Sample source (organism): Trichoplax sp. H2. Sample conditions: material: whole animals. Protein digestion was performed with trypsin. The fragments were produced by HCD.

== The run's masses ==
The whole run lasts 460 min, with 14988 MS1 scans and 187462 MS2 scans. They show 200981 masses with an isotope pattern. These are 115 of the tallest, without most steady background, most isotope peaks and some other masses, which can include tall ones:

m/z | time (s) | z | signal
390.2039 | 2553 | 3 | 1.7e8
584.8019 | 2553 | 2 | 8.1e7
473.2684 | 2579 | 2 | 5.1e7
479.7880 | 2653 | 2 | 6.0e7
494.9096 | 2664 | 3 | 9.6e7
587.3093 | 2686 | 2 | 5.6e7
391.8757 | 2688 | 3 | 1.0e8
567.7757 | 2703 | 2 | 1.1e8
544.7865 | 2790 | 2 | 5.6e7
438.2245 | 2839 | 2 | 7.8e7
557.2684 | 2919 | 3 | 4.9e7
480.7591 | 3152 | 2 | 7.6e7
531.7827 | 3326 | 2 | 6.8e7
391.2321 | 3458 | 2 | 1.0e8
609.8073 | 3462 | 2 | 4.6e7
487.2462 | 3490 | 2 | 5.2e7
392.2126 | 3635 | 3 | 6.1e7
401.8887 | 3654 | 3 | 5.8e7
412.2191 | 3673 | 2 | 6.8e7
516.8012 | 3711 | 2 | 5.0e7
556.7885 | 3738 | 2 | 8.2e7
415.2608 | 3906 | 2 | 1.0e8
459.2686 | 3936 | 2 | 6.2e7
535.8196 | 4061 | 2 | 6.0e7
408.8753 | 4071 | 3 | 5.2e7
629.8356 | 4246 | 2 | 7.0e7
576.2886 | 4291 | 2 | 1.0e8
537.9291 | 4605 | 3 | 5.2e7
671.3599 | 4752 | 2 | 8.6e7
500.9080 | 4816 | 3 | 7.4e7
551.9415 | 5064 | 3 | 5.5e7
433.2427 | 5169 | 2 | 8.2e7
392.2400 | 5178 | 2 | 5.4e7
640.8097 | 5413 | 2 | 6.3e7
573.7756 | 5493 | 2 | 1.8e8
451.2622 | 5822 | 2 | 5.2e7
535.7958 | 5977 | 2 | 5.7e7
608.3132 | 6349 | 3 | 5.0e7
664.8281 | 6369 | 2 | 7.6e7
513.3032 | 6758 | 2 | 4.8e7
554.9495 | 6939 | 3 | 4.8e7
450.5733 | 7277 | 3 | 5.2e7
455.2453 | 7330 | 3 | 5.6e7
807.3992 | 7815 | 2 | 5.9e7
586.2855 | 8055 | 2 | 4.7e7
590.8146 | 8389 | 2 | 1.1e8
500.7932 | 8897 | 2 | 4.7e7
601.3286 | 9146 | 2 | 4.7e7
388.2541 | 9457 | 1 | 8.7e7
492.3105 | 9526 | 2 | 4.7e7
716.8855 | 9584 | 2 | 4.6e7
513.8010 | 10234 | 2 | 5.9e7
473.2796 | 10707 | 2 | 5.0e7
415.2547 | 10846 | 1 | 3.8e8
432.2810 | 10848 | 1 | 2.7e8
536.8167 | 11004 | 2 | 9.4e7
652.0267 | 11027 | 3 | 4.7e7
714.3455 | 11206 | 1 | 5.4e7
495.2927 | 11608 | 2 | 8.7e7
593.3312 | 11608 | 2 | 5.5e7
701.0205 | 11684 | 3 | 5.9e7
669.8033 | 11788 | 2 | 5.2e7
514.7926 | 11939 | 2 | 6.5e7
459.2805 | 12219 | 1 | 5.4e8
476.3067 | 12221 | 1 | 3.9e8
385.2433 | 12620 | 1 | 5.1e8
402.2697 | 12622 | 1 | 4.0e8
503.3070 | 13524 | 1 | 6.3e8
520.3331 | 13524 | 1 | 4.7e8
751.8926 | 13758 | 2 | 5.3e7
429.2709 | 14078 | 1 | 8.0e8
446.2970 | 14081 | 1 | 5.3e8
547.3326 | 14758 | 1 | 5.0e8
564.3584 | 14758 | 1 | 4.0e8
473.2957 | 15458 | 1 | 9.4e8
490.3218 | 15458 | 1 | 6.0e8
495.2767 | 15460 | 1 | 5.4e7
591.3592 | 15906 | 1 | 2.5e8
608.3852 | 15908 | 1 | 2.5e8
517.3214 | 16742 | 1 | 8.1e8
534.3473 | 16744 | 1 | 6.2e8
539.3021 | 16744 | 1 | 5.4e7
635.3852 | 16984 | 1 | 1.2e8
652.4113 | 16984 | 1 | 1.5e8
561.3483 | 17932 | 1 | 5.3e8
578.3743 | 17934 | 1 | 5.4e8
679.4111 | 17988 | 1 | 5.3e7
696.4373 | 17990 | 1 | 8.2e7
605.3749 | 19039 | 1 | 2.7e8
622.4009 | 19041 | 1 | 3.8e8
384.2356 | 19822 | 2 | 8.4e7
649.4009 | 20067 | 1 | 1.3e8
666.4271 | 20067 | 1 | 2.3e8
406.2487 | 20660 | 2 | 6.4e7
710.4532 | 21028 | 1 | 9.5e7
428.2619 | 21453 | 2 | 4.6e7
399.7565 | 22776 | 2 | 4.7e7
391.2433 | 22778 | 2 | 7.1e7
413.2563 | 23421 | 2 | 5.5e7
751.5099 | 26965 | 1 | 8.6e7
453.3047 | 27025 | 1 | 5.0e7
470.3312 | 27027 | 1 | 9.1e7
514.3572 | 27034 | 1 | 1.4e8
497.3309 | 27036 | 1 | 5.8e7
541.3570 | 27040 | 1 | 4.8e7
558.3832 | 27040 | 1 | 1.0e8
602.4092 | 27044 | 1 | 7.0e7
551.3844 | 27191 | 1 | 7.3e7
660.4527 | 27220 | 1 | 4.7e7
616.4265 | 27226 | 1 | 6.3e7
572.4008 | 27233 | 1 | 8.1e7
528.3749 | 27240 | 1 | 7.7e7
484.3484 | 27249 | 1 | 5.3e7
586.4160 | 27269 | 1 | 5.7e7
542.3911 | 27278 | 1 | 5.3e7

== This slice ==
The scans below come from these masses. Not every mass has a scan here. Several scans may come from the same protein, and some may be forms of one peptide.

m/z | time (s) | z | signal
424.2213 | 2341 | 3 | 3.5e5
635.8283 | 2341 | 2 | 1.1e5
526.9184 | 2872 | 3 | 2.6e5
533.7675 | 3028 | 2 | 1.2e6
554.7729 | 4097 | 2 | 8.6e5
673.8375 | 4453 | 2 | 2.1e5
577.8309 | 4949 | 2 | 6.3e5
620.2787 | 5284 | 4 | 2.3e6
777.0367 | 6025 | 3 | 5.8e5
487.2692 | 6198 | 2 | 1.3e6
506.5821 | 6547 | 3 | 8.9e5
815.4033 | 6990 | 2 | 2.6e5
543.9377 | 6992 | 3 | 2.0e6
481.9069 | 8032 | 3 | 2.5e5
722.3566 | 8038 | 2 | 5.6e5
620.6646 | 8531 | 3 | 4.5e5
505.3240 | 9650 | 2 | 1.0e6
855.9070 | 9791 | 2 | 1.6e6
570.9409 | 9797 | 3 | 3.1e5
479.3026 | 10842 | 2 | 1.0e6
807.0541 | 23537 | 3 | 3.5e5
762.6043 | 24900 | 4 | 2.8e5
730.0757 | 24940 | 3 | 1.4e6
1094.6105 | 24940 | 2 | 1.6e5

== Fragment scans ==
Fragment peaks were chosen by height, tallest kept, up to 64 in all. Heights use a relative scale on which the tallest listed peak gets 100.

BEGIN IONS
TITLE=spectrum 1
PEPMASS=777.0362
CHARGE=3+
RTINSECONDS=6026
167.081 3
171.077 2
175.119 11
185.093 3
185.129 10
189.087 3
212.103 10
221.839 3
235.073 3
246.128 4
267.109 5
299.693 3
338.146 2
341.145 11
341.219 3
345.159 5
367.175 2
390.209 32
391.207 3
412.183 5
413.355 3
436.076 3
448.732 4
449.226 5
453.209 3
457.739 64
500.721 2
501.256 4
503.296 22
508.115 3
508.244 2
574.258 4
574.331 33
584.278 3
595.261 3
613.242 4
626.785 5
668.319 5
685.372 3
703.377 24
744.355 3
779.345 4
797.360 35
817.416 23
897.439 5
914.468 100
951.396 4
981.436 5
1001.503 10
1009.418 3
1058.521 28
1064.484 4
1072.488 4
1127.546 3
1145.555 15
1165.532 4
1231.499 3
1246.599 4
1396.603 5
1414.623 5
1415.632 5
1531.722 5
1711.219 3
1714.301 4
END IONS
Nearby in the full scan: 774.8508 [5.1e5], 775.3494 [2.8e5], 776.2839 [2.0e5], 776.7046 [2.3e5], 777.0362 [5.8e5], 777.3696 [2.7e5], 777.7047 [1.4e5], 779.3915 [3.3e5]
Fragment ions: int PS-H2O = 167.08; int ST-H2O = 171.08; y1 = 175.12; int PS = 185.09; b2 = 185.13; int ST = 189.09; int PN = 212.10; int HE = 267.11; int PNE = 341.15; b3 = 345.16; y3 = 390.21; int PNEA = 412.18; y8-H2O^2 = 448.73; y8-NH3^2 = 449.23; int SVHE = 453.21; y8^2 = 457.74; y9^2 = 501.26; y4 = 503.30; y5 = 574.33; b12-H2O^2 = 626.79; b6 = 668.32; y6 = 703.38; b7-H2O = 779.35; b7 = 797.36; y7 = 817.42; y8-NH3 = 897.44; y8 = 914.47; y9 = 1001.50; y10 = 1058.52; b10-H2O = 1064.48; y20^2 = 1072.49; y11-H2O = 1127.55; y11 = 1145.56; b11-H2O = 1165.53; y12 = 1246.60; b14 = 1414.62; b14 isotope = 1415.63; y15 = 1531.72
Candidates: {"LAC[Carbamidomethyl]SVHEPSTTSGSPNEALSQR as its M+1 isotope": "99%"}
Source protein: Transformation/transcription domain-associated protein (TRIADDRAFT_23101, B3RQK5, Trichoplax adhaerens)

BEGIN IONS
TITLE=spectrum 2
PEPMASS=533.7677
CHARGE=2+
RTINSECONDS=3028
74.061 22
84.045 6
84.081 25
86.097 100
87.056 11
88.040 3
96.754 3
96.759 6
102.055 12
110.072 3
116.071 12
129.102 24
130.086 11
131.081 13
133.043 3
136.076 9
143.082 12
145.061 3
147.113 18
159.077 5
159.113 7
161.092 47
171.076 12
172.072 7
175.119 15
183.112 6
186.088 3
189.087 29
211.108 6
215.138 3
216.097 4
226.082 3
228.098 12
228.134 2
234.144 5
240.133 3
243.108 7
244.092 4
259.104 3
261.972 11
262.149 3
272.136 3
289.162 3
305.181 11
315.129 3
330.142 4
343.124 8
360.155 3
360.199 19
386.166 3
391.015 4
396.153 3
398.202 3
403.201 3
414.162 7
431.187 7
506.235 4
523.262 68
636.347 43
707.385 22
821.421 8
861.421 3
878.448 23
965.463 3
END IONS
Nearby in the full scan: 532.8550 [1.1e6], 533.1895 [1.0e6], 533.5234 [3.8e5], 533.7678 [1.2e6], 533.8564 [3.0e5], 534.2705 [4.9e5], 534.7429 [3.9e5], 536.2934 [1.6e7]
Fragment ions: a1 = 74.06; immonium L/I = 86.10; immonium N = 87.06; immonium Y = 136.08; int SG = 145.06; a2 = 161.09; b2-H2O = 171.08; int GN = 172.07; y1 = 175.12; int NA = 186.09; b2 = 189.09; b3-H2O = 228.10; int GNA = 243.11; int SGN = 259.10; y2-NH3 = 272.14; y2 = 289.16; int SGNA = 330.14; b4-NH3 = 343.12; b4 = 360.16; y3 = 360.20; b5-NH3 = 414.16; b5 = 431.19; y4-NH3 = 506.24; y4 = 523.26; y5 = 636.35; y6 = 707.39; y7 = 821.42; y8-NH3 = 861.42; y8 = 878.45
Candidates: {"TSGNAIYANR": "99%"}
Source protein: Uncharacterized protein (TRIADDRAFT_22620, B3RS02, Trichoplax adhaerens)

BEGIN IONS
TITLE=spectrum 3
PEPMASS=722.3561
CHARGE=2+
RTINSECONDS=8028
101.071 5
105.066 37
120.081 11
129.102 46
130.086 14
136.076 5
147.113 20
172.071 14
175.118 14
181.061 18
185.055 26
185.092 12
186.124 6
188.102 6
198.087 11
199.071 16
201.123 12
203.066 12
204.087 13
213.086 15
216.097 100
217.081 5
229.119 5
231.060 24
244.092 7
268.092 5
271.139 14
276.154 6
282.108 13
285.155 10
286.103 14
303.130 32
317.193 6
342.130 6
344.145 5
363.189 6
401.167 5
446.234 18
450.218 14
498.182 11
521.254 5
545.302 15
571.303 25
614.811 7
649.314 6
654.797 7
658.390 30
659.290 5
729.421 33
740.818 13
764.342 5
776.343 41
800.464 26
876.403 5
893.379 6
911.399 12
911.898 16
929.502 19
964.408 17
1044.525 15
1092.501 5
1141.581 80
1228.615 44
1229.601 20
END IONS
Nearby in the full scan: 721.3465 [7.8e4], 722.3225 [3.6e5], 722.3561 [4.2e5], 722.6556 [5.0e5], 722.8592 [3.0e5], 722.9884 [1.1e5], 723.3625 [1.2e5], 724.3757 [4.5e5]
Fragment ions: immonium Q = 101.07; y1 = 175.12; int SP = 185.09; a2 = 188.10; b2-H2O = 198.09; b2-NH3 = 199.07; int VE-CO = 201.12; int PD = 213.09; b2 = 216.10; int VE = 229.12; b3-NH3 = 286.10; b3 = 303.13; y3 = 317.19; int PDE = 342.13; y4 = 446.23; b5-NH3 = 498.18; y5 = 545.30; y12^2 = 614.81; y6 = 658.39; y7 = 729.42; y8 = 800.46; y9 = 929.50; y10 = 1044.53; y11 = 1141.58; y12 = 1228.62
Candidates: {"SQSPDEAALVEAAR": "99%"}
Source protein: Phospholipid-transporting ATPase (TRIADDRAFT_23045, B3RSC3, Trichoplax adhaerens)

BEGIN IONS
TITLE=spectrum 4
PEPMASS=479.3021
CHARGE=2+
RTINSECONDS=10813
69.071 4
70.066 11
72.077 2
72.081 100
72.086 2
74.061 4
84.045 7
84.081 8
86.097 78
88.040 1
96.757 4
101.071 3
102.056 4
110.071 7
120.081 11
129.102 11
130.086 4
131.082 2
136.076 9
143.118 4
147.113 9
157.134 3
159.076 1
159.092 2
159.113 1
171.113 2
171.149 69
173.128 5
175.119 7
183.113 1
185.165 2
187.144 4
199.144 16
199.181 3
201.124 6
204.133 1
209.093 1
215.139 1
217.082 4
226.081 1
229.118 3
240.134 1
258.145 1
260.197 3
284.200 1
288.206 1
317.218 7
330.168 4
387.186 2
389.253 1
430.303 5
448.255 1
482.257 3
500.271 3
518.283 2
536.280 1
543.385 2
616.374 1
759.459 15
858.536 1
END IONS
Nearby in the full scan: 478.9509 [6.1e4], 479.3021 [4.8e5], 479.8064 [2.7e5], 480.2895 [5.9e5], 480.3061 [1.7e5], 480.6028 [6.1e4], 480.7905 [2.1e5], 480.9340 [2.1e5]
Fragment ions: immonium V = 72.08; immonium E-H2O = 84.05; immonium K-NH3 = 84.08; immonium L/I = 86.10; immonium E = 102.06; y1-H2O = 129.10; y1-NH3 = 130.09; int LG-CO = 143.12; y1 = 147.11; int LG = 171.11; a2 = 171.15; b2 = 199.14; int SE = 217.08; y2 = 260.20; y3 = 317.22; int SEL = 330.17; y4 = 430.30; y5 = 543.39; y7 = 759.46; y8 = 858.54
Candidates: {"VVSELLGIK": "99%"}
Source protein: IST1 homolog (TRIADDRAFT_52631, B3RJH8, Trichoplax adhaerens)

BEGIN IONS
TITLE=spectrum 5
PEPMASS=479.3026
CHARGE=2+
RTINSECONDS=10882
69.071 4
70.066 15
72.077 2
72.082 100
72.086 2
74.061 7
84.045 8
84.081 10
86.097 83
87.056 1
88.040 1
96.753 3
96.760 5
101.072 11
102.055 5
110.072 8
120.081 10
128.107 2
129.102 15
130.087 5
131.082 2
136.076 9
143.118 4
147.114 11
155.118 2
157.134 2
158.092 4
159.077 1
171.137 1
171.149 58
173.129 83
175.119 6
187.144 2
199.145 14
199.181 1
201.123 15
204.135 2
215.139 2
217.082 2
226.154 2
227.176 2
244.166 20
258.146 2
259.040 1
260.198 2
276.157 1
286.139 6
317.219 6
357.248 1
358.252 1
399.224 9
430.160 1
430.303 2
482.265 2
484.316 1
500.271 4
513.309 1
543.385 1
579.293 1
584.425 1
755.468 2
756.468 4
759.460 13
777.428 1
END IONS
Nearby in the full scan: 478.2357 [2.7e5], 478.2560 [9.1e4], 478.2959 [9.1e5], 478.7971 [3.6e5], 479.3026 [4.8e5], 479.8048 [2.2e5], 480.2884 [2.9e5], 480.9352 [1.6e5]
Same precursor as scan 4. The peaks in common include scan 4's b2, y1, y2, y3, y4, y5 and y7.
Fragment ions: immonium V = 72.08; immonium E-H2O = 84.05; immonium K-NH3 = 84.08; immonium L/I = 86.10; immonium E = 102.06; y1-H2O = 129.10; y1-NH3 = 130.09; y1 = 147.11; a2 = 171.15; b2 = 199.15; int LL-CO = 199.18; int SE = 217.08; int LL = 227.18; y2 = 260.20; y3 = 317.22; y4 = 430.30; y5 = 543.39; y7 = 759.46
Candidates: {"VVSELLGIK": "99%"}
Source protein: IST1 homolog (TRIADDRAFT_52631, B3RJH8, Trichoplax adhaerens)

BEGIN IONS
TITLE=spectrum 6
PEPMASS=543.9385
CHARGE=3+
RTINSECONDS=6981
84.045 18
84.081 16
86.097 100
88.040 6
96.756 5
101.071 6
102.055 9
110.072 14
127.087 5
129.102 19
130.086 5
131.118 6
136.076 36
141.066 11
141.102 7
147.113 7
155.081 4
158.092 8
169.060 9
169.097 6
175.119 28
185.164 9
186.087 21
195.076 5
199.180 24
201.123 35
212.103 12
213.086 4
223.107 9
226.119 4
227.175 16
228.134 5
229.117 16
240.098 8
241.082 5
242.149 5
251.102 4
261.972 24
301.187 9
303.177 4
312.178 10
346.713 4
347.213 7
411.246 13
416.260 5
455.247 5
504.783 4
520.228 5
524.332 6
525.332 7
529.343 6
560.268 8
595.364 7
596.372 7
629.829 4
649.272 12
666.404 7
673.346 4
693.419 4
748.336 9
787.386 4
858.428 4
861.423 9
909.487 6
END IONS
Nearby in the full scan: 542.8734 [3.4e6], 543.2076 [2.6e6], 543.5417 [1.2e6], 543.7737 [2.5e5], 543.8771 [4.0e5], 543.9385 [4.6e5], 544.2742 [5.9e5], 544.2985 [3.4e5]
Fragment ions: immonium E-H2O = 84.05; immonium L/I = 86.10; immonium D = 88.04; immonium Q = 101.07; immonium E = 102.06; immonium H = 110.07; immonium Y = 136.08; a2 = 158.09; b2-NH3 = 169.06; y1 = 175.12; b2 = 186.09; b3-NH3 = 240.10; y2 = 303.18; y3 = 416.26; y7^2 = 455.25; y8^2 = 504.78; y4 = 529.34; y10^2 = 629.83; y5 = 666.40; y7 = 909.49
Candidates: {"ANADSYVNEHLIQR": "99%"}
Source protein: IST1 homolog (TRIADDRAFT_52631, B3RJH8, Trichoplax adhaerens)
Likely also present: LIIVEGC[Carbamidomethyl]QR, 2+, precursor 544.30. Ions: b2 = 227.18; y4 = 520.23; y5 = 649.27; y6 = 748.34; y7 = 861.42

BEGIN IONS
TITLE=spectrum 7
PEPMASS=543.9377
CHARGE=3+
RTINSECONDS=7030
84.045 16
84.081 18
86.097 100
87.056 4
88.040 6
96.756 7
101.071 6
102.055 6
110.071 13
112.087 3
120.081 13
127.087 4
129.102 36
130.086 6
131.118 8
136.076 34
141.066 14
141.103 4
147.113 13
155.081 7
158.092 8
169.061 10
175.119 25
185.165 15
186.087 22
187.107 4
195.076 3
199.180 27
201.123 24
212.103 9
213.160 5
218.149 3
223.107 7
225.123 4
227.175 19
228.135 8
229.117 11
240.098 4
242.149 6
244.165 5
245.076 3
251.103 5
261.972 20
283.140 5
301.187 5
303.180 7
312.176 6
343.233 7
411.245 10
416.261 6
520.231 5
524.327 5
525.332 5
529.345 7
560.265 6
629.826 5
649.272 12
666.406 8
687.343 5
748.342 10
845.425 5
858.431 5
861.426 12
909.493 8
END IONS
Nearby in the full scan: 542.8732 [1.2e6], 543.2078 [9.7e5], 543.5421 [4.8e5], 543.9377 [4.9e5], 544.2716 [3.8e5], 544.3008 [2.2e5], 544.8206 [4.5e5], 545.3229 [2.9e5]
Same precursor as scan 6. Shared peaks include scan 6's b2, y1, y2, y3, y4, y5, y7 and y10^2.
Fragment ions: immonium E-H2O = 84.05; immonium L/I = 86.10; immonium N = 87.06; immonium D = 88.04; immonium Q = 101.07; immonium E = 102.06; immonium H = 110.07; immonium R-NH3 = 112.09; immonium Y = 136.08; a2 = 158.09; b2-NH3 = 169.06; y1 = 175.12; b2 = 186.09; b3-NH3 = 240.10; y2 = 303.18; y3 = 416.26; y4 = 529.35; y10^2 = 629.83; y5 = 666.41; y11^2 = 687.34; y7 = 909.49
Candidates: {"ANADSYVNEHLIQR": "99%"}
Source protein: IST1 homolog (TRIADDRAFT_52631, B3RJH8, Trichoplax adhaerens)

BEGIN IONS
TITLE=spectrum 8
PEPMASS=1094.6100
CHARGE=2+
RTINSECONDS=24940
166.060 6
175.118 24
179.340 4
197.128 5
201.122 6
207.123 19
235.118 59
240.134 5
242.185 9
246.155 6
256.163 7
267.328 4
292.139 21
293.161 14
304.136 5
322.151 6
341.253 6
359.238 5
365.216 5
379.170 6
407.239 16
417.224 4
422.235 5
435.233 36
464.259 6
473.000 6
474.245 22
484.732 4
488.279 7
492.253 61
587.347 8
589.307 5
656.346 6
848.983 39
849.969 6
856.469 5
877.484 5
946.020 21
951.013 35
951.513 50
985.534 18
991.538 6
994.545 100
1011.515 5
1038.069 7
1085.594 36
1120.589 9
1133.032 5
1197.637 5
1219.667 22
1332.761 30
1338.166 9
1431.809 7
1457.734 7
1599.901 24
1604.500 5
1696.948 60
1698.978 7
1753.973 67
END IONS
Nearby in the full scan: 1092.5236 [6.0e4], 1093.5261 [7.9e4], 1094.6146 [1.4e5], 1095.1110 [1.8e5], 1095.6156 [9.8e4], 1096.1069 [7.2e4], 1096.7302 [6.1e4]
Fragment ions: y1 = 175.12; b2 = 201.12; int PH-CO = 207.12; int PH = 235.12; y2 = 246.16; int PHG = 292.14; int SPH-H2O = 304.14; int SPH = 322.15; y3 = 359.24; int PPAV = 365.22; int SPHG = 379.17; a4 = 407.24; b4-H2O = 417.22; b4 = 435.23; a5 = 464.26; b5-H2O = 474.25; y4 = 488.28; b5 = 492.25; y5 = 587.35; b6 = 589.31; y15^2 = 848.98; b9 = 856.47; y16^2 = 877.48; y17^2 = 946.02; y18-H2O^2 = 985.53; y8 = 991.54; y18^2 = 994.55; y19^2 = 1038.07; precursor-H2O^2 = 1085.59; y9 = 1120.59; y10 = 1219.67; y12 = 1431.81; y14 = 1599.90; y15 = 1696.95; y16 = 1753.97
Candidates: {"LSPHGPPAVLVEQYIVEIAR": "99%"}
Source protein: IST1 homolog (TRIADDRAFT_52631, B3RJH8, Trichoplax adhaerens)

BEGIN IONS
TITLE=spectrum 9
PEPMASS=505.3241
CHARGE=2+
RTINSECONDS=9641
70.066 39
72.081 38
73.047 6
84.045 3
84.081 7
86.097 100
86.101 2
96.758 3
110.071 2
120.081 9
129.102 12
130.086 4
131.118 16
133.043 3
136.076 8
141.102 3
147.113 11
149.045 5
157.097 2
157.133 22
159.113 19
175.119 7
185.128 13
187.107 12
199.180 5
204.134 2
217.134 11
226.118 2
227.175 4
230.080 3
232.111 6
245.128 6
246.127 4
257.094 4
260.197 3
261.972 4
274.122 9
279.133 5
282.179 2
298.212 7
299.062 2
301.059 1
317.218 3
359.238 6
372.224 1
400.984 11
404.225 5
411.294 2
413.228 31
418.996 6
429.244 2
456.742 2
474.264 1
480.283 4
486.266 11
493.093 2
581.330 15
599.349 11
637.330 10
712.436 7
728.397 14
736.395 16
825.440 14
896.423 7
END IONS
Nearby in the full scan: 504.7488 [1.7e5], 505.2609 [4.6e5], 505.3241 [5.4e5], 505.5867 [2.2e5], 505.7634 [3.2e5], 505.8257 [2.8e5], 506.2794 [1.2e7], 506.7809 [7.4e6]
Fragment ions: immonium P = 70.07; immonium Q-NH3 = 84.05; immonium K-NH3 = 84.08; immonium L/I = 86.10; y1-H2O = 129.10; y1-NH3 = 130.09; y1 = 147.11; a2 = 157.13; b2 = 185.13; b3 = 298.21; y3 = 372.22; b4 = 411.29; y4 = 429.24; y5 = 486.27; y6 = 599.35; y7 = 712.44
Candidates: {"AIILIGGPQK": "99%"}
Source protein: Uncharacterized protein (TRIADDRAFT_22620, B3RS02, Trichoplax adhaerens)
Likely also present: IC[Carbamidomethyl]VYDALR, 2+, precursor 505.26. Ions: y1 = 175.12; b2 = 274.12; y3 = 359.24; y4 = 474.26; y5 = 637.33; y6 = 736.40; y7 = 896.42

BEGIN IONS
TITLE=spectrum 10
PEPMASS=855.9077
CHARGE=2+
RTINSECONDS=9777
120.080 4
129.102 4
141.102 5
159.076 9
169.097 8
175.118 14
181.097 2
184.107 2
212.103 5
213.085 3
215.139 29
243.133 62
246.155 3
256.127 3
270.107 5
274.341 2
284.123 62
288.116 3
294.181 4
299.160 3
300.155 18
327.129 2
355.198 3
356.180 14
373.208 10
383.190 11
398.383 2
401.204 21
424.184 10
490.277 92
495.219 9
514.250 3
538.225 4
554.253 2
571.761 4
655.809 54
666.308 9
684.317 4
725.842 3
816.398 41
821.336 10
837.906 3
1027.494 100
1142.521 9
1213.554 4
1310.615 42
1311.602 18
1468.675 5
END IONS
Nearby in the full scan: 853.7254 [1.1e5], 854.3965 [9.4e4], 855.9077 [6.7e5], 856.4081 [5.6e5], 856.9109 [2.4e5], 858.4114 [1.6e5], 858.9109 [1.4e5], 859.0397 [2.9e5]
Fragment ions: immonium F = 120.08; int PA-CO = 141.10; int GT = 159.08; int PA = 169.10; y1 = 175.12; int PN-CO = 184.11; int PN = 212.10; int DP = 213.09; a2 = 215.14; b2 = 243.13; y2 = 246.16; int GTP = 256.13; int EGT-H2O = 270.11; int PAD = 284.12; int EGT = 288.12; b3 = 300.16; int DPN = 327.13; a4 = 373.21; b4-H2O = 383.19; b4 = 401.20; int DPNP = 424.18; y4 = 490.28; int PADPN = 495.22; y9^2 = 514.25; int PNPND = 538.23; y10^2 = 571.76; y12^2 = 655.81; b7-H2O = 666.31; b7 = 684.32; y14-H2O^2 = 725.84; y7 = 816.40; y9 = 1027.49; y10 = 1142.52; y11 = 1213.55; y12 = 1310.62; y14 = 1468.68
Candidates: {"IEGTPADPNPNDPFAR": "99%"}
Source protein: Uncharacterized protein (TRIADDRAFT_22620, B3RS02, Trichoplax adhaerens)

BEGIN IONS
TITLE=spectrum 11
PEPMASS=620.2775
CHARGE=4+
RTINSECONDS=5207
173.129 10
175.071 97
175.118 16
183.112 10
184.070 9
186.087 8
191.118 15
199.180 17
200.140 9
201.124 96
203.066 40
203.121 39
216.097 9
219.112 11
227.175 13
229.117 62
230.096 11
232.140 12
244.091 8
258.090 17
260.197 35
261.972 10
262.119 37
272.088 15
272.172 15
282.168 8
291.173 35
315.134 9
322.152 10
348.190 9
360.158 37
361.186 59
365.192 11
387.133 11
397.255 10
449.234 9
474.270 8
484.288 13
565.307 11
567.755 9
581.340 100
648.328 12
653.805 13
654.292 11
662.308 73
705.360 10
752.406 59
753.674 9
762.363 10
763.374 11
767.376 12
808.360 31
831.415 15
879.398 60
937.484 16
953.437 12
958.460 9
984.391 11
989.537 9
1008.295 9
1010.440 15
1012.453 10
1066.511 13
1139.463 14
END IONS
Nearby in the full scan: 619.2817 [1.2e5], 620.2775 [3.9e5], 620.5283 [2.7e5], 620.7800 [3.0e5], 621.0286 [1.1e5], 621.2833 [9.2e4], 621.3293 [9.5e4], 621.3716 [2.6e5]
Fragment ions: a2 = 175.07; b2 = 203.07; y2 = 260.20; b3-H2O = 272.09; y5-H2O^2 = 282.17; y5^2 = 291.17; int PSH = 322.15; int LNH = 365.19; int PC[Carbamidomethyl]E = 387.13; y3 = 397.26; y4 = 484.29; y5 = 581.34; y12^2 = 662.31; y7 = 752.41; y9 = 937.48
Candidates: {"DSSLNHIC[Carbamidomethyl]NNPC[Carbamidomethyl]EGQGNPSHLK": "99%"}
Source protein: Uncharacterized protein (TRIADDRAFT_59149, B3S4N3, Trichoplax adhaerens)

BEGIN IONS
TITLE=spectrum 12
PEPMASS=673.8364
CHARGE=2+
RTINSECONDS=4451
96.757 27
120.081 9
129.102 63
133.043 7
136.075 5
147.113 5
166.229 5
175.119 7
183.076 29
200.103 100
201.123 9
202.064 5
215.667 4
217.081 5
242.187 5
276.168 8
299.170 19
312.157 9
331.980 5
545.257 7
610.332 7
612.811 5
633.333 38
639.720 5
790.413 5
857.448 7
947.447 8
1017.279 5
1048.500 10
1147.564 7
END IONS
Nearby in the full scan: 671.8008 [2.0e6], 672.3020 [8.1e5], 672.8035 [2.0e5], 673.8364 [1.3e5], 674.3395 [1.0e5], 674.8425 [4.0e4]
Fragment ions: immonium F = 120.08; y1-H2O = 129.10; y1 = 147.11; b2-NH3 = 183.08; b2 = 200.10; int VT = 201.12; b3 = 299.17; y5 = 633.33; y8 = 947.45; y9 = 1048.50; y10 = 1147.56
Candidates: {"AQVTAQDPNFQK": "90%"}
Source protein: Transformation/transcription domain-associated protein (TRIADDRAFT_23101, B3RQK5, Trichoplax adhaerens)

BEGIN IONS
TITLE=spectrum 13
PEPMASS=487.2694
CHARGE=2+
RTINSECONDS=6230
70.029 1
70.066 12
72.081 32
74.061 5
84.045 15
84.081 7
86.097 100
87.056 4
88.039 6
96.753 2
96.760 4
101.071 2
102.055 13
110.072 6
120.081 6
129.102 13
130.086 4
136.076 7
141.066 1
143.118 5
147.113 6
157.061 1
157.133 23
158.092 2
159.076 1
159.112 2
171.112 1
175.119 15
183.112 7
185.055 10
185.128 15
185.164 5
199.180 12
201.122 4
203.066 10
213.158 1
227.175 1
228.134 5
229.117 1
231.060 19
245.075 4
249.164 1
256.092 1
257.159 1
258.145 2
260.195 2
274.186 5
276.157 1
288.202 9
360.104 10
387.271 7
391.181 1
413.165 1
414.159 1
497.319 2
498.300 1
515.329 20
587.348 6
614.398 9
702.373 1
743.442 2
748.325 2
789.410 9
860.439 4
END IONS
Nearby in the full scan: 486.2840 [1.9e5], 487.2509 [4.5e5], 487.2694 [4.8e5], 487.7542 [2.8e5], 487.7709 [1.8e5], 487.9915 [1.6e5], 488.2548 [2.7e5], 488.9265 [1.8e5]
Fragment ions: immonium V = 72.08; immonium E-H2O = 84.05; immonium L/I = 86.10; immonium D = 88.04; immonium E = 102.06; int AS-H2O = 141.07; int VA-CO = 143.12; a2 = 157.13; y1-NH3 = 158.09; int AS = 159.08; int VA = 171.11; y1 = 175.12; int SD-H2O = 185.06; b2 = 185.13; int SD = 203.07; y2 = 288.20; y5 = 587.35; y6 = 702.37; y7 = 789.41; y8 = 860.44
Candidates: {"LASDVAELR": "99%"}
Source protein: IST1 homolog (TRIADDRAFT_52631, B3RJH8, Trichoplax adhaerens)
Likely also present: DDEVQIVR, 2+, precursor 487.25. Ions: b2 = 231.06; y2 = 274.19; b3 = 360.10; y3 = 387.27; y4 = 515.33; y5 = 614.40; y6 = 743.44

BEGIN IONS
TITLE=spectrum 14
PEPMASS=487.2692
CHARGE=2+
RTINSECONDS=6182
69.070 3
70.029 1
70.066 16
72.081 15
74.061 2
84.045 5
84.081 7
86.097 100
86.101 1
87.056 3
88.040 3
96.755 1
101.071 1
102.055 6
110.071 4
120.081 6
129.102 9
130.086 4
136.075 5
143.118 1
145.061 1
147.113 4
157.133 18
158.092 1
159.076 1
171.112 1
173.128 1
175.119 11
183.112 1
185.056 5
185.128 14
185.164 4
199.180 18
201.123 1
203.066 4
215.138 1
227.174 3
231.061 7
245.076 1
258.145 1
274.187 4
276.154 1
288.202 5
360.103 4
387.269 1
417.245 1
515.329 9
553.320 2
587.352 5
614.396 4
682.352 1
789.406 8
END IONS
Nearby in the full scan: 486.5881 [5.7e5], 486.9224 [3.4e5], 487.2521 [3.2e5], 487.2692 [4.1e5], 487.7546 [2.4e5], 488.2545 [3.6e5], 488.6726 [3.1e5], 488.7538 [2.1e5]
The same precursor as scan 13. Shared peaks include that scan's b2, y1, y2, y5 and y7.
Fragment ions: immonium V = 72.08; immonium E-H2O = 84.05; immonium L/I = 86.10; immonium D = 88.04; immonium E = 102.06; int VA-CO = 143.12; a2 = 157.13; y1-NH3 = 158.09; int AS = 159.08; int VA = 171.11; y1 = 175.12; int SD-H2O = 185.06; b2 = 185.13; int SD = 203.07; y2 = 288.20; y3 = 417.25; y5 = 587.35; y7 = 789.41
Candidates: {"LASDVAELR": "98%"}
Source protein: IST1 homolog (TRIADDRAFT_52631, B3RJH8, Trichoplax adhaerens)
Likely also present: DDEVQIVR, 2+, precursor 487.25. Ions: b2 = 231.06; y2 = 274.19; b3 = 360.10; y3 = 387.27; y4 = 515.33; y5 = 614.40

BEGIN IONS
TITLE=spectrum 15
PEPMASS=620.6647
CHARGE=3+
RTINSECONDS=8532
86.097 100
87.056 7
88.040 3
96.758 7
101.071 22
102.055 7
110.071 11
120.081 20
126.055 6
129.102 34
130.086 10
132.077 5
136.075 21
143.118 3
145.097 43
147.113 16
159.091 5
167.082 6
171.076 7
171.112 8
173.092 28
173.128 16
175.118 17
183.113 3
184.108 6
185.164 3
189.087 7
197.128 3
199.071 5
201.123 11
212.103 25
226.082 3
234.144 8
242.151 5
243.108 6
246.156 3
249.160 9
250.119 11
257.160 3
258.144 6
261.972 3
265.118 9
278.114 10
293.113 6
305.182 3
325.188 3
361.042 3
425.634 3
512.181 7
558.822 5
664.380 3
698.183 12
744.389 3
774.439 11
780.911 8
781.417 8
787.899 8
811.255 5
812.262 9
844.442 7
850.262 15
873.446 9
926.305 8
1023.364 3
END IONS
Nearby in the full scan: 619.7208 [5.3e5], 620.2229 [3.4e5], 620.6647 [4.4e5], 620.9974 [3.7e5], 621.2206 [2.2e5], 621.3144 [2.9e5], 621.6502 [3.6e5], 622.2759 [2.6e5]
Fragment ions: immonium L/I = 86.10; immonium N = 87.06; immonium D = 88.04; y1-H2O = 129.10; y1-NH3 = 130.09; a2 = 145.10; y1 = 147.11; b2 = 173.09; y4-NH3^2 = 201.12; y2 = 234.14; int AGK = 257.16; y3 = 305.18; y15^2 = 744.39; y8 = 774.44; y16^2 = 787.90; y17^2 = 844.44
Candidates: {"TALSIDDAGKNPTASLASK": "90%"}
Source protein: Transformation/transcription domain-associated protein (TRIADDRAFT_23101, B3RQK5, Trichoplax adhaerens)

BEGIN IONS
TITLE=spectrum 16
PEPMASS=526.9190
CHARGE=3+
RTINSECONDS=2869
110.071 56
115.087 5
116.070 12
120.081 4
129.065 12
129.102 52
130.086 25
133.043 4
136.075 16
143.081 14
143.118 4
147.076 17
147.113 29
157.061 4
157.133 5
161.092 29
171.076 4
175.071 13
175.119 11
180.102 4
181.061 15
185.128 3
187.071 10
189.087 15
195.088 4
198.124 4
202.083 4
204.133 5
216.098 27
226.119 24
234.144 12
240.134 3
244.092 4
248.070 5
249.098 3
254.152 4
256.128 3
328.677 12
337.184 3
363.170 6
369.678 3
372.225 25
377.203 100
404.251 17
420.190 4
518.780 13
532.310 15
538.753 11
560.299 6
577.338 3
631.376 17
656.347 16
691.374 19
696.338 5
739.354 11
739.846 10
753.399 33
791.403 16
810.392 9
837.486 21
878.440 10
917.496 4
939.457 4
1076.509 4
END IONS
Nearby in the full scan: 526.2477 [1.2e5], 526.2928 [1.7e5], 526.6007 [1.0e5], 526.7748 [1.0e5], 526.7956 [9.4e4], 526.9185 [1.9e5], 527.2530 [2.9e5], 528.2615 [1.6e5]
Fragment ions: immonium H = 110.07; y1-H2O = 129.10; y1-NH3 = 130.09; immonium Y = 136.08; y1 = 147.11; a2 = 161.09; b2-H2O = 171.08; b2 = 189.09; y3 = 372.23; y9^2 = 538.75; y5 = 560.30; y13^2 = 739.35; y7 = 810.39; y8 = 939.46; y9 = 1076.51
Candidates: {"TSNSLHESYTSPQK": "99%"}
Source protein: Uncharacterized protein (TRIADDRAFT_59149, B3S4N3, Trichoplax adhaerens)
Likely also present: SSSC[Carbamidomethyl]VQGLSK, 2+, precursor 526.76. Ions: b2 = 175.07; y2 = 234.14; y4 = 404.25; y5 = 532.31; y6 = 631.38; y7 = 791.40; y8 = 878.44

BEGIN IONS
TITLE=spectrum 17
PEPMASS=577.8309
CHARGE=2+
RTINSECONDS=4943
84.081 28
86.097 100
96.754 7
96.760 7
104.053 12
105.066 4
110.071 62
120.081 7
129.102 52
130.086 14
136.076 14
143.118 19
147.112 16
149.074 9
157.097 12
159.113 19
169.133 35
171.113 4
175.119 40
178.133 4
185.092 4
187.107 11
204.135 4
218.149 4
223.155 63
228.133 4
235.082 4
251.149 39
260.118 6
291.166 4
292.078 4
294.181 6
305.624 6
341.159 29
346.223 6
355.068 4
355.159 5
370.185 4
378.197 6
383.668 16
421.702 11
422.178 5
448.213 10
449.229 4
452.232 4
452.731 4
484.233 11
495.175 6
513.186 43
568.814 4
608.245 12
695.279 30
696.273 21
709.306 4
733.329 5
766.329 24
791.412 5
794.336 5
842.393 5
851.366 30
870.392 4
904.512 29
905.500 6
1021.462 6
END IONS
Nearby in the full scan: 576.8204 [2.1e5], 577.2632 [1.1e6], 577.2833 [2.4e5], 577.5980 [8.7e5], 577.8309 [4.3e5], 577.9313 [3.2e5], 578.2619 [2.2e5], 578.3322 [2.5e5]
Fragment ions: immonium K-NH3 = 84.08; immonium L/I = 86.10; immonium H = 110.07; y1-H2O = 129.10; y1-NH3 = 130.09; y1 = 147.11; y2-NH3 = 187.11; y2 = 204.14; a2 = 223.16; b2 = 251.15; y3 = 291.17; b3-H2O = 346.22; y4 = 378.20; y5 = 449.23; precursor-H2O^2 = 568.81; y8 = 791.41; y9 = 904.51
Candidates: {"HILTQLASSGK": "99%"}
Source protein: Uncharacterized protein (TRIADDRAFT_22620, B3RS02, Trichoplax adhaerens)

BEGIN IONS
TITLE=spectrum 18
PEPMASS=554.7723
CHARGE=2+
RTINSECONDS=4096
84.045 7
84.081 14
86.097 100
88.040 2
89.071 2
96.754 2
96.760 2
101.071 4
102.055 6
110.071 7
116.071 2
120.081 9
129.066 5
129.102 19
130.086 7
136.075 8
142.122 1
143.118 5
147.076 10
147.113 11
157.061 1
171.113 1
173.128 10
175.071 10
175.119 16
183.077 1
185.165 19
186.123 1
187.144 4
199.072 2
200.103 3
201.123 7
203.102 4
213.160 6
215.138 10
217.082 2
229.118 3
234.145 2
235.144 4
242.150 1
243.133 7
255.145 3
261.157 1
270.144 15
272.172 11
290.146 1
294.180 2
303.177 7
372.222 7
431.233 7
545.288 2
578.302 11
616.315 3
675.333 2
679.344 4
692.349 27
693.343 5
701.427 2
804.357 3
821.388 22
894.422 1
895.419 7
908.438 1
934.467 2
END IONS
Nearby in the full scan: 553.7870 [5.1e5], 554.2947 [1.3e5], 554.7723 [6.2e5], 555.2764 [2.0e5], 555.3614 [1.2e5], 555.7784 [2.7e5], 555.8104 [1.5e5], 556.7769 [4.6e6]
Fragment ions: immonium E-H2O = 84.05; immonium L/I = 86.10; immonium Q = 101.07; immonium E = 102.06; immonium F = 120.08; a2 = 147.08; b2-H2O = 157.06; int SI-CO = 173.13; b2 = 175.07; y1 = 175.12; int SI = 201.12; int IE-CO = 215.14; int IE = 243.13; b3-H2O = 270.14; y2 = 303.18; y3 = 431.23; y4 = 578.30; y5 = 692.35; y6-NH3 = 804.36; y6 = 821.39; y7 = 934.47
Candidates: {"SSIENFQQR": "99%"}
Source protein: Phospholipid-transporting ATPase (TRIADDRAFT_23045, B3RSC3, Trichoplax adhaerens)

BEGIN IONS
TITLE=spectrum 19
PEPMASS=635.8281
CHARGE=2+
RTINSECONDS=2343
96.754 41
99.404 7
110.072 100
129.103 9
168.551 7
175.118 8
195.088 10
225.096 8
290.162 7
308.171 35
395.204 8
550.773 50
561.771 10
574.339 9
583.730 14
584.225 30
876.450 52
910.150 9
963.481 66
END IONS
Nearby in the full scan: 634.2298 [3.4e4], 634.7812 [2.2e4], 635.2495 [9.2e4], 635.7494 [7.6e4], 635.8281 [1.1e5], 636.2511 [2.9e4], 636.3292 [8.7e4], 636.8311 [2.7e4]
Fragment ions: immonium H = 110.07; y1 = 175.12; int GH = 195.09; int HS = 225.10; b3-H2O = 290.16; b3 = 308.17; b4 = 395.20; y10^2 = 550.77; y8 = 876.45; y9 = 963.48
Candidates: {"IGHSSNTAIQSR": "90%"}
Source protein: Transformation/transcription domain-associated protein (TRIADDRAFT_23101, B3RQK5, Trichoplax adhaerens)

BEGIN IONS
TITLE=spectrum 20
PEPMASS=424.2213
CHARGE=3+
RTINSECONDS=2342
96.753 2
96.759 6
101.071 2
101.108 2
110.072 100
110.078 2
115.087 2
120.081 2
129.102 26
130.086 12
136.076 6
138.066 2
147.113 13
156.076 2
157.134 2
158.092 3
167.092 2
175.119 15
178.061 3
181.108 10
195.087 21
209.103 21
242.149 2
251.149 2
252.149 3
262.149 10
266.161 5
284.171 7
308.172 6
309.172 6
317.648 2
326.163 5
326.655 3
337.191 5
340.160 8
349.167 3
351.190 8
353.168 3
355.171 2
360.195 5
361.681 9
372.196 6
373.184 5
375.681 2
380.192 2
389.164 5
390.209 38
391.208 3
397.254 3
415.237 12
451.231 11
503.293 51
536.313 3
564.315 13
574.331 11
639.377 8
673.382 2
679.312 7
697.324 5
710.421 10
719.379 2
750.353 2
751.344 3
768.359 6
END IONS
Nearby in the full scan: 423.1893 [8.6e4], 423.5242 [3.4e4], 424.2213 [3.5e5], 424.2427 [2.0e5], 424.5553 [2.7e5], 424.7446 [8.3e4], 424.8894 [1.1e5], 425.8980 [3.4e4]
Fragment ions: immonium Q = 101.07; immonium H = 110.07; y1-NH3 = 158.09; int GH-CO = 167.09; y1 = 175.12; int GH = 195.09; int IQ = 242.15; y4^2 = 252.15; y2 = 262.15; b3 = 308.17; b7-H2O^2 = 340.16; b7^2 = 349.17; y3-H2O = 372.20; y3-NH3 = 373.18; b8-H2O^2 = 375.68; y3 = 390.21; y4 = 503.29; y5 = 574.33; b7-H2O = 679.31; b7 = 697.32; b8-H2O = 750.35; b8 = 768.36
Candidates: {"IGHSSNTAIQSR": "99%"}
Source protein: Transformation/transcription domain-associated protein (TRIADDRAFT_23101, B3RQK5, Trichoplax adhaerens)

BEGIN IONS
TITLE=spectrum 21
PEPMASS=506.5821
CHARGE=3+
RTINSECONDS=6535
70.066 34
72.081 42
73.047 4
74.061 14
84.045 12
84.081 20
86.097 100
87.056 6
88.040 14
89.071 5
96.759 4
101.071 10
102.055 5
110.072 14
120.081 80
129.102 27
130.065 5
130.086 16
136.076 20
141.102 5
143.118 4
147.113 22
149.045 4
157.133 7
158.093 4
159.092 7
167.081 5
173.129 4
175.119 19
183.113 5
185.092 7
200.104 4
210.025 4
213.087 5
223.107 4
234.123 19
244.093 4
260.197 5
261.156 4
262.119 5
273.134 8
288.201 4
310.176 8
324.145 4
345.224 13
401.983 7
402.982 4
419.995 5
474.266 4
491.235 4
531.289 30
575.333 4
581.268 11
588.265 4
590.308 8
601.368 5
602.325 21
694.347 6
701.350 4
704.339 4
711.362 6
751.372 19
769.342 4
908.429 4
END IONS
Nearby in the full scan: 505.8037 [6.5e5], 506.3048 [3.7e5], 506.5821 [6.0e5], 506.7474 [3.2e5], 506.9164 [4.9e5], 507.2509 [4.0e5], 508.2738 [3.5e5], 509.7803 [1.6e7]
Fragment ions: a1 = 74.06; immonium E-H2O = 84.05; immonium L/I = 86.10; immonium N = 87.06; immonium D = 88.04; immonium E = 102.06; immonium H = 110.07; immonium F = 120.08; y1-NH3 = 158.09; y1 = 175.12; b2-H2O = 185.09; int GEG = 244.09; y2 = 288.20; y3 = 345.22; y4 = 474.27; y5 = 531.29; y6 = 602.33; b7 = 769.34
Candidates: {"TTDHLNSFAGEGLR": "99%"}
Source protein: Phospholipid-transporting ATPase (TRIADDRAFT_23045, B3RSC3, Trichoplax adhaerens)

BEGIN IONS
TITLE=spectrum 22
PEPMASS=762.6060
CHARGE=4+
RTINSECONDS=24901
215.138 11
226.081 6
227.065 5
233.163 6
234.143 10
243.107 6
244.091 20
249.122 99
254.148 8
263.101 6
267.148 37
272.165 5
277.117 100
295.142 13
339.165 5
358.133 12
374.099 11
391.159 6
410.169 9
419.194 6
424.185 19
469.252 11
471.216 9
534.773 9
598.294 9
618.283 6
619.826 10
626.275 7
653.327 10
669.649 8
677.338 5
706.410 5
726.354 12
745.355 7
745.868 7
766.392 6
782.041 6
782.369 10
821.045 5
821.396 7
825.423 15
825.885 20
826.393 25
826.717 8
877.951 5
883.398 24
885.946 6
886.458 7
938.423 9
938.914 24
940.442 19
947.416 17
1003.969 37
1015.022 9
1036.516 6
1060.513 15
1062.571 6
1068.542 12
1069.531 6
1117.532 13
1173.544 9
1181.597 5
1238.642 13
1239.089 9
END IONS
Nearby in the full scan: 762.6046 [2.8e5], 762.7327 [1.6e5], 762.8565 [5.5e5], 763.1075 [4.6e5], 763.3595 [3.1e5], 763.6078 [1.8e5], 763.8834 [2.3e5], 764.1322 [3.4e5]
Fragment ions: int QN = 243.11; int DQ = 244.09; a2 = 249.12; int FD = 263.10; int FF-CO = 267.15; b2 = 277.12; int FF = 295.14; int DQN = 358.13; int FDQ = 391.16; int FFD = 410.17; b3 = 424.19; y3 = 469.25; int DQNL = 471.22; y8^2 = 534.77; y4 = 598.29; y10^2 = 619.83; y16^3 = 669.65; y11^2 = 677.34; y5 = 726.35; y18^3 = 745.36; y12^2 = 745.87; y6 = 825.42; y13^2 = 825.89; y20^3 = 826.39; y14^2 = 883.40; y15-H2O^2 = 938.42; y15-NH3^2 = 938.91; y7 = 940.44; y15^2 = 947.42; y16^2 = 1003.97; y17^2 = 1060.51; y8 = 1068.54; y18^2 = 1117.53; y10 = 1238.64
Candidates: {"FEFFDQNLLQDC[Carbamidomethyl]HDGIKDVQEFFR": "99%"}
Source protein: Phospholipid-transporting ATPase (TRIADDRAFT_23045, B3RSC3, Trichoplax adhaerens)

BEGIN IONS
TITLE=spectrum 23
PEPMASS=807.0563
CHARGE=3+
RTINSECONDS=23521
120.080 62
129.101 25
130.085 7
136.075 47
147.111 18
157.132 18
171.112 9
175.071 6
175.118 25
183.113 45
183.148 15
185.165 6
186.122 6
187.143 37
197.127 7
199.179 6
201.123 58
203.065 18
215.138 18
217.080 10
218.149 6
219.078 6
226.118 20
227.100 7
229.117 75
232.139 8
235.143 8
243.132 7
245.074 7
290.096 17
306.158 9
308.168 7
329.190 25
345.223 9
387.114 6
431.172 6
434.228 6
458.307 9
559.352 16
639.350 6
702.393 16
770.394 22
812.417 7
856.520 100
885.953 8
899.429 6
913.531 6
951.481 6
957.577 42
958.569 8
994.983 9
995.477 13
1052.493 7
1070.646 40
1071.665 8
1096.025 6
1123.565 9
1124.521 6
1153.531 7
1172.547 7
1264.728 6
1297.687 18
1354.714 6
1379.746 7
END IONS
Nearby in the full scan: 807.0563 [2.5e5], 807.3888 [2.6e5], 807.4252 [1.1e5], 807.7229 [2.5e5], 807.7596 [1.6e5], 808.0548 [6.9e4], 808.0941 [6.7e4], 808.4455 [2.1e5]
Fragment ions: immonium F = 120.08; int LG = 171.11; int DS-CO = 175.07; y1 = 175.12; int LT-CO = 187.14; int LT-H2O = 197.13; a2 = 201.12; int DS = 203.07; int LT = 215.14; int DE-CO = 217.08; int SM = 219.08; b2 = 229.12; y2 = 232.14; int DE = 245.07; int SDS = 290.10; int GHL = 308.17; y3 = 345.22; b4 = 431.17; y4 = 458.31; y5 = 559.35; y15^2 = 812.42; y8 = 856.52; y16^2 = 885.95; y17^2 = 951.48; y9 = 957.58; y18^2 = 994.98; y18^2 isotope = 995.48; y19^2 = 1052.49; y10 = 1070.65; y20^2 = 1096.03; y21^2 = 1153.53; y12 = 1264.73; y13 = 1379.75
Candidates: {"LDSDSMFDEDGHLTPSITILGR": "99%"}
Source protein: Uncharacterized protein (TRIADDRAFT_22620, B3RS02, Trichoplax adhaerens)

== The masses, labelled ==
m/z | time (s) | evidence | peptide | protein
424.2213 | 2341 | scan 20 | IGHSSNTAIQSR | Transformation/transcription domain-associated protein (B3RQK5)
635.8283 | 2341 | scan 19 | IGHSSNTAIQSR | Transformation/transcription domain-associated protein (B3RQK5)
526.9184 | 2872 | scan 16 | TSNSLHESYTSPQK | Uncharacterized protein (B3S4N3)
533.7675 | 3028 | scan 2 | TSGNAIYANR | Uncharacterized protein (B3RS02)
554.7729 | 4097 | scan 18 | SSIENFQQR | Phospholipid-transporting ATPase (B3RSC3)
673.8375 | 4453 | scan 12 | AQVTAQDPNFQK | Transformation/transcription domain-associated protein (B3RQK5)
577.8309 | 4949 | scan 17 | HILTQLASSGK | Uncharacterized protein (B3RS02)
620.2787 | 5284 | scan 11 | DSSLNHIC[Carbamidomethyl]NNPC[Carbamidomethyl]EGQGNPSHLK | Uncharacterized protein (B3S4N3)
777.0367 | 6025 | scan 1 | LAC[Carbamidomethyl]SVHEPSTTSGSPNEALSQR as its M+1 isotope | Transformation/transcription domain-associated protein (B3RQK5)
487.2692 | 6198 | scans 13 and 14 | LASDVAELR | IST1 homolog (B3RJH8)
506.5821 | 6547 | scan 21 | TTDHLNSFAGEGLR | Phospholipid-transporting ATPase (B3RSC3)
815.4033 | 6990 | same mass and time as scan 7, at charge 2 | ANADSYVNEHLIQR | IST1 homolog (B3RJH8)
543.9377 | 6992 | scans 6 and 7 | ANADSYVNEHLIQR | IST1 homolog (B3RJH8)
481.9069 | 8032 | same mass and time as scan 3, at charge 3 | SQSPDEAALVEAAR | Phospholipid-transporting ATPase (B3RSC3)
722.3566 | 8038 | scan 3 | SQSPDEAALVEAAR | Phospholipid-transporting ATPase (B3RSC3)
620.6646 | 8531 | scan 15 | TALSIDDAGKNPTASLASK | Transformation/transcription domain-associated protein (B3RQK5)
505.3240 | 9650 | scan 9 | AIILIGGPQK | Uncharacterized protein (B3RS02)
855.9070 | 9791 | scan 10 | IEGTPADPNPNDPFAR | Uncharacterized protein (B3RS02)
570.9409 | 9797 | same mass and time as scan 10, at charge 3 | IEGTPADPNPNDPFAR | Uncharacterized protein (B3RS02)
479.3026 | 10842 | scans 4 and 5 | VVSELLGIK | IST1 homolog (B3RJH8)
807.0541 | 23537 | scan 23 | LDSDSMFDEDGHLTPSITILGR | Uncharacterized protein (B3RS02)
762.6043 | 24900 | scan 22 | FEFFDQNLLQDC[Carbamidomethyl]HDGIKDVQEFFR | Phospholipid-transporting ATPase (B3RSC3)
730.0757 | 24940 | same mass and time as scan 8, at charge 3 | LSPHGPPAVLVEQYIVEIAR | IST1 homolog (B3RJH8)
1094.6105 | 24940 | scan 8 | LSPHGPPAVLVEQYIVEIAR | IST1 homolog (B3RJH8)

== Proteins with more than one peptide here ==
- Scans 1, 12, 15, 19 and 20: 4 peptides of Transformation/transcription domain-associated protein (TRIADDRAFT_23101, B3RQK5, Trichoplax adhaerens). These scans cover residues 557-568, 2001-2022, 2419-2437 and 3283-3294 of its 3736 residues.
- Scans 2, 9, 10, 17 and 23: 5 peptides of Uncharacterized protein (TRIADDRAFT_22620, B3RS02, Trichoplax adhaerens). These scans cover residues 5-14, 229-239, 254-263 and 357-394 of its 425 residues.
- Scans 3, 18, 21 and 22: 4 peptides of Phospholipid-transporting ATPase (TRIADDRAFT_23045, B3RSC3, Trichoplax adhaerens). These scans cover residues 417-440, 461-474, 550-563 and 680-688 of its 1128 residues.
- Scans 4, 5, 6, 7, 8, 13 and 14: 4 peptides of IST1 homolog (TRIADDRAFT_52631, B3RJH8, Trichoplax adhaerens). These scans cover residues 79-96 and 107-140 of its 344 residues.
- Scans 11 and 16: 2 peptides of Uncharacterized protein (TRIADDRAFT_59149, B3S4N3, Trichoplax adhaerens). These scans cover residues 124-137 and 290-311 of its 781 residues.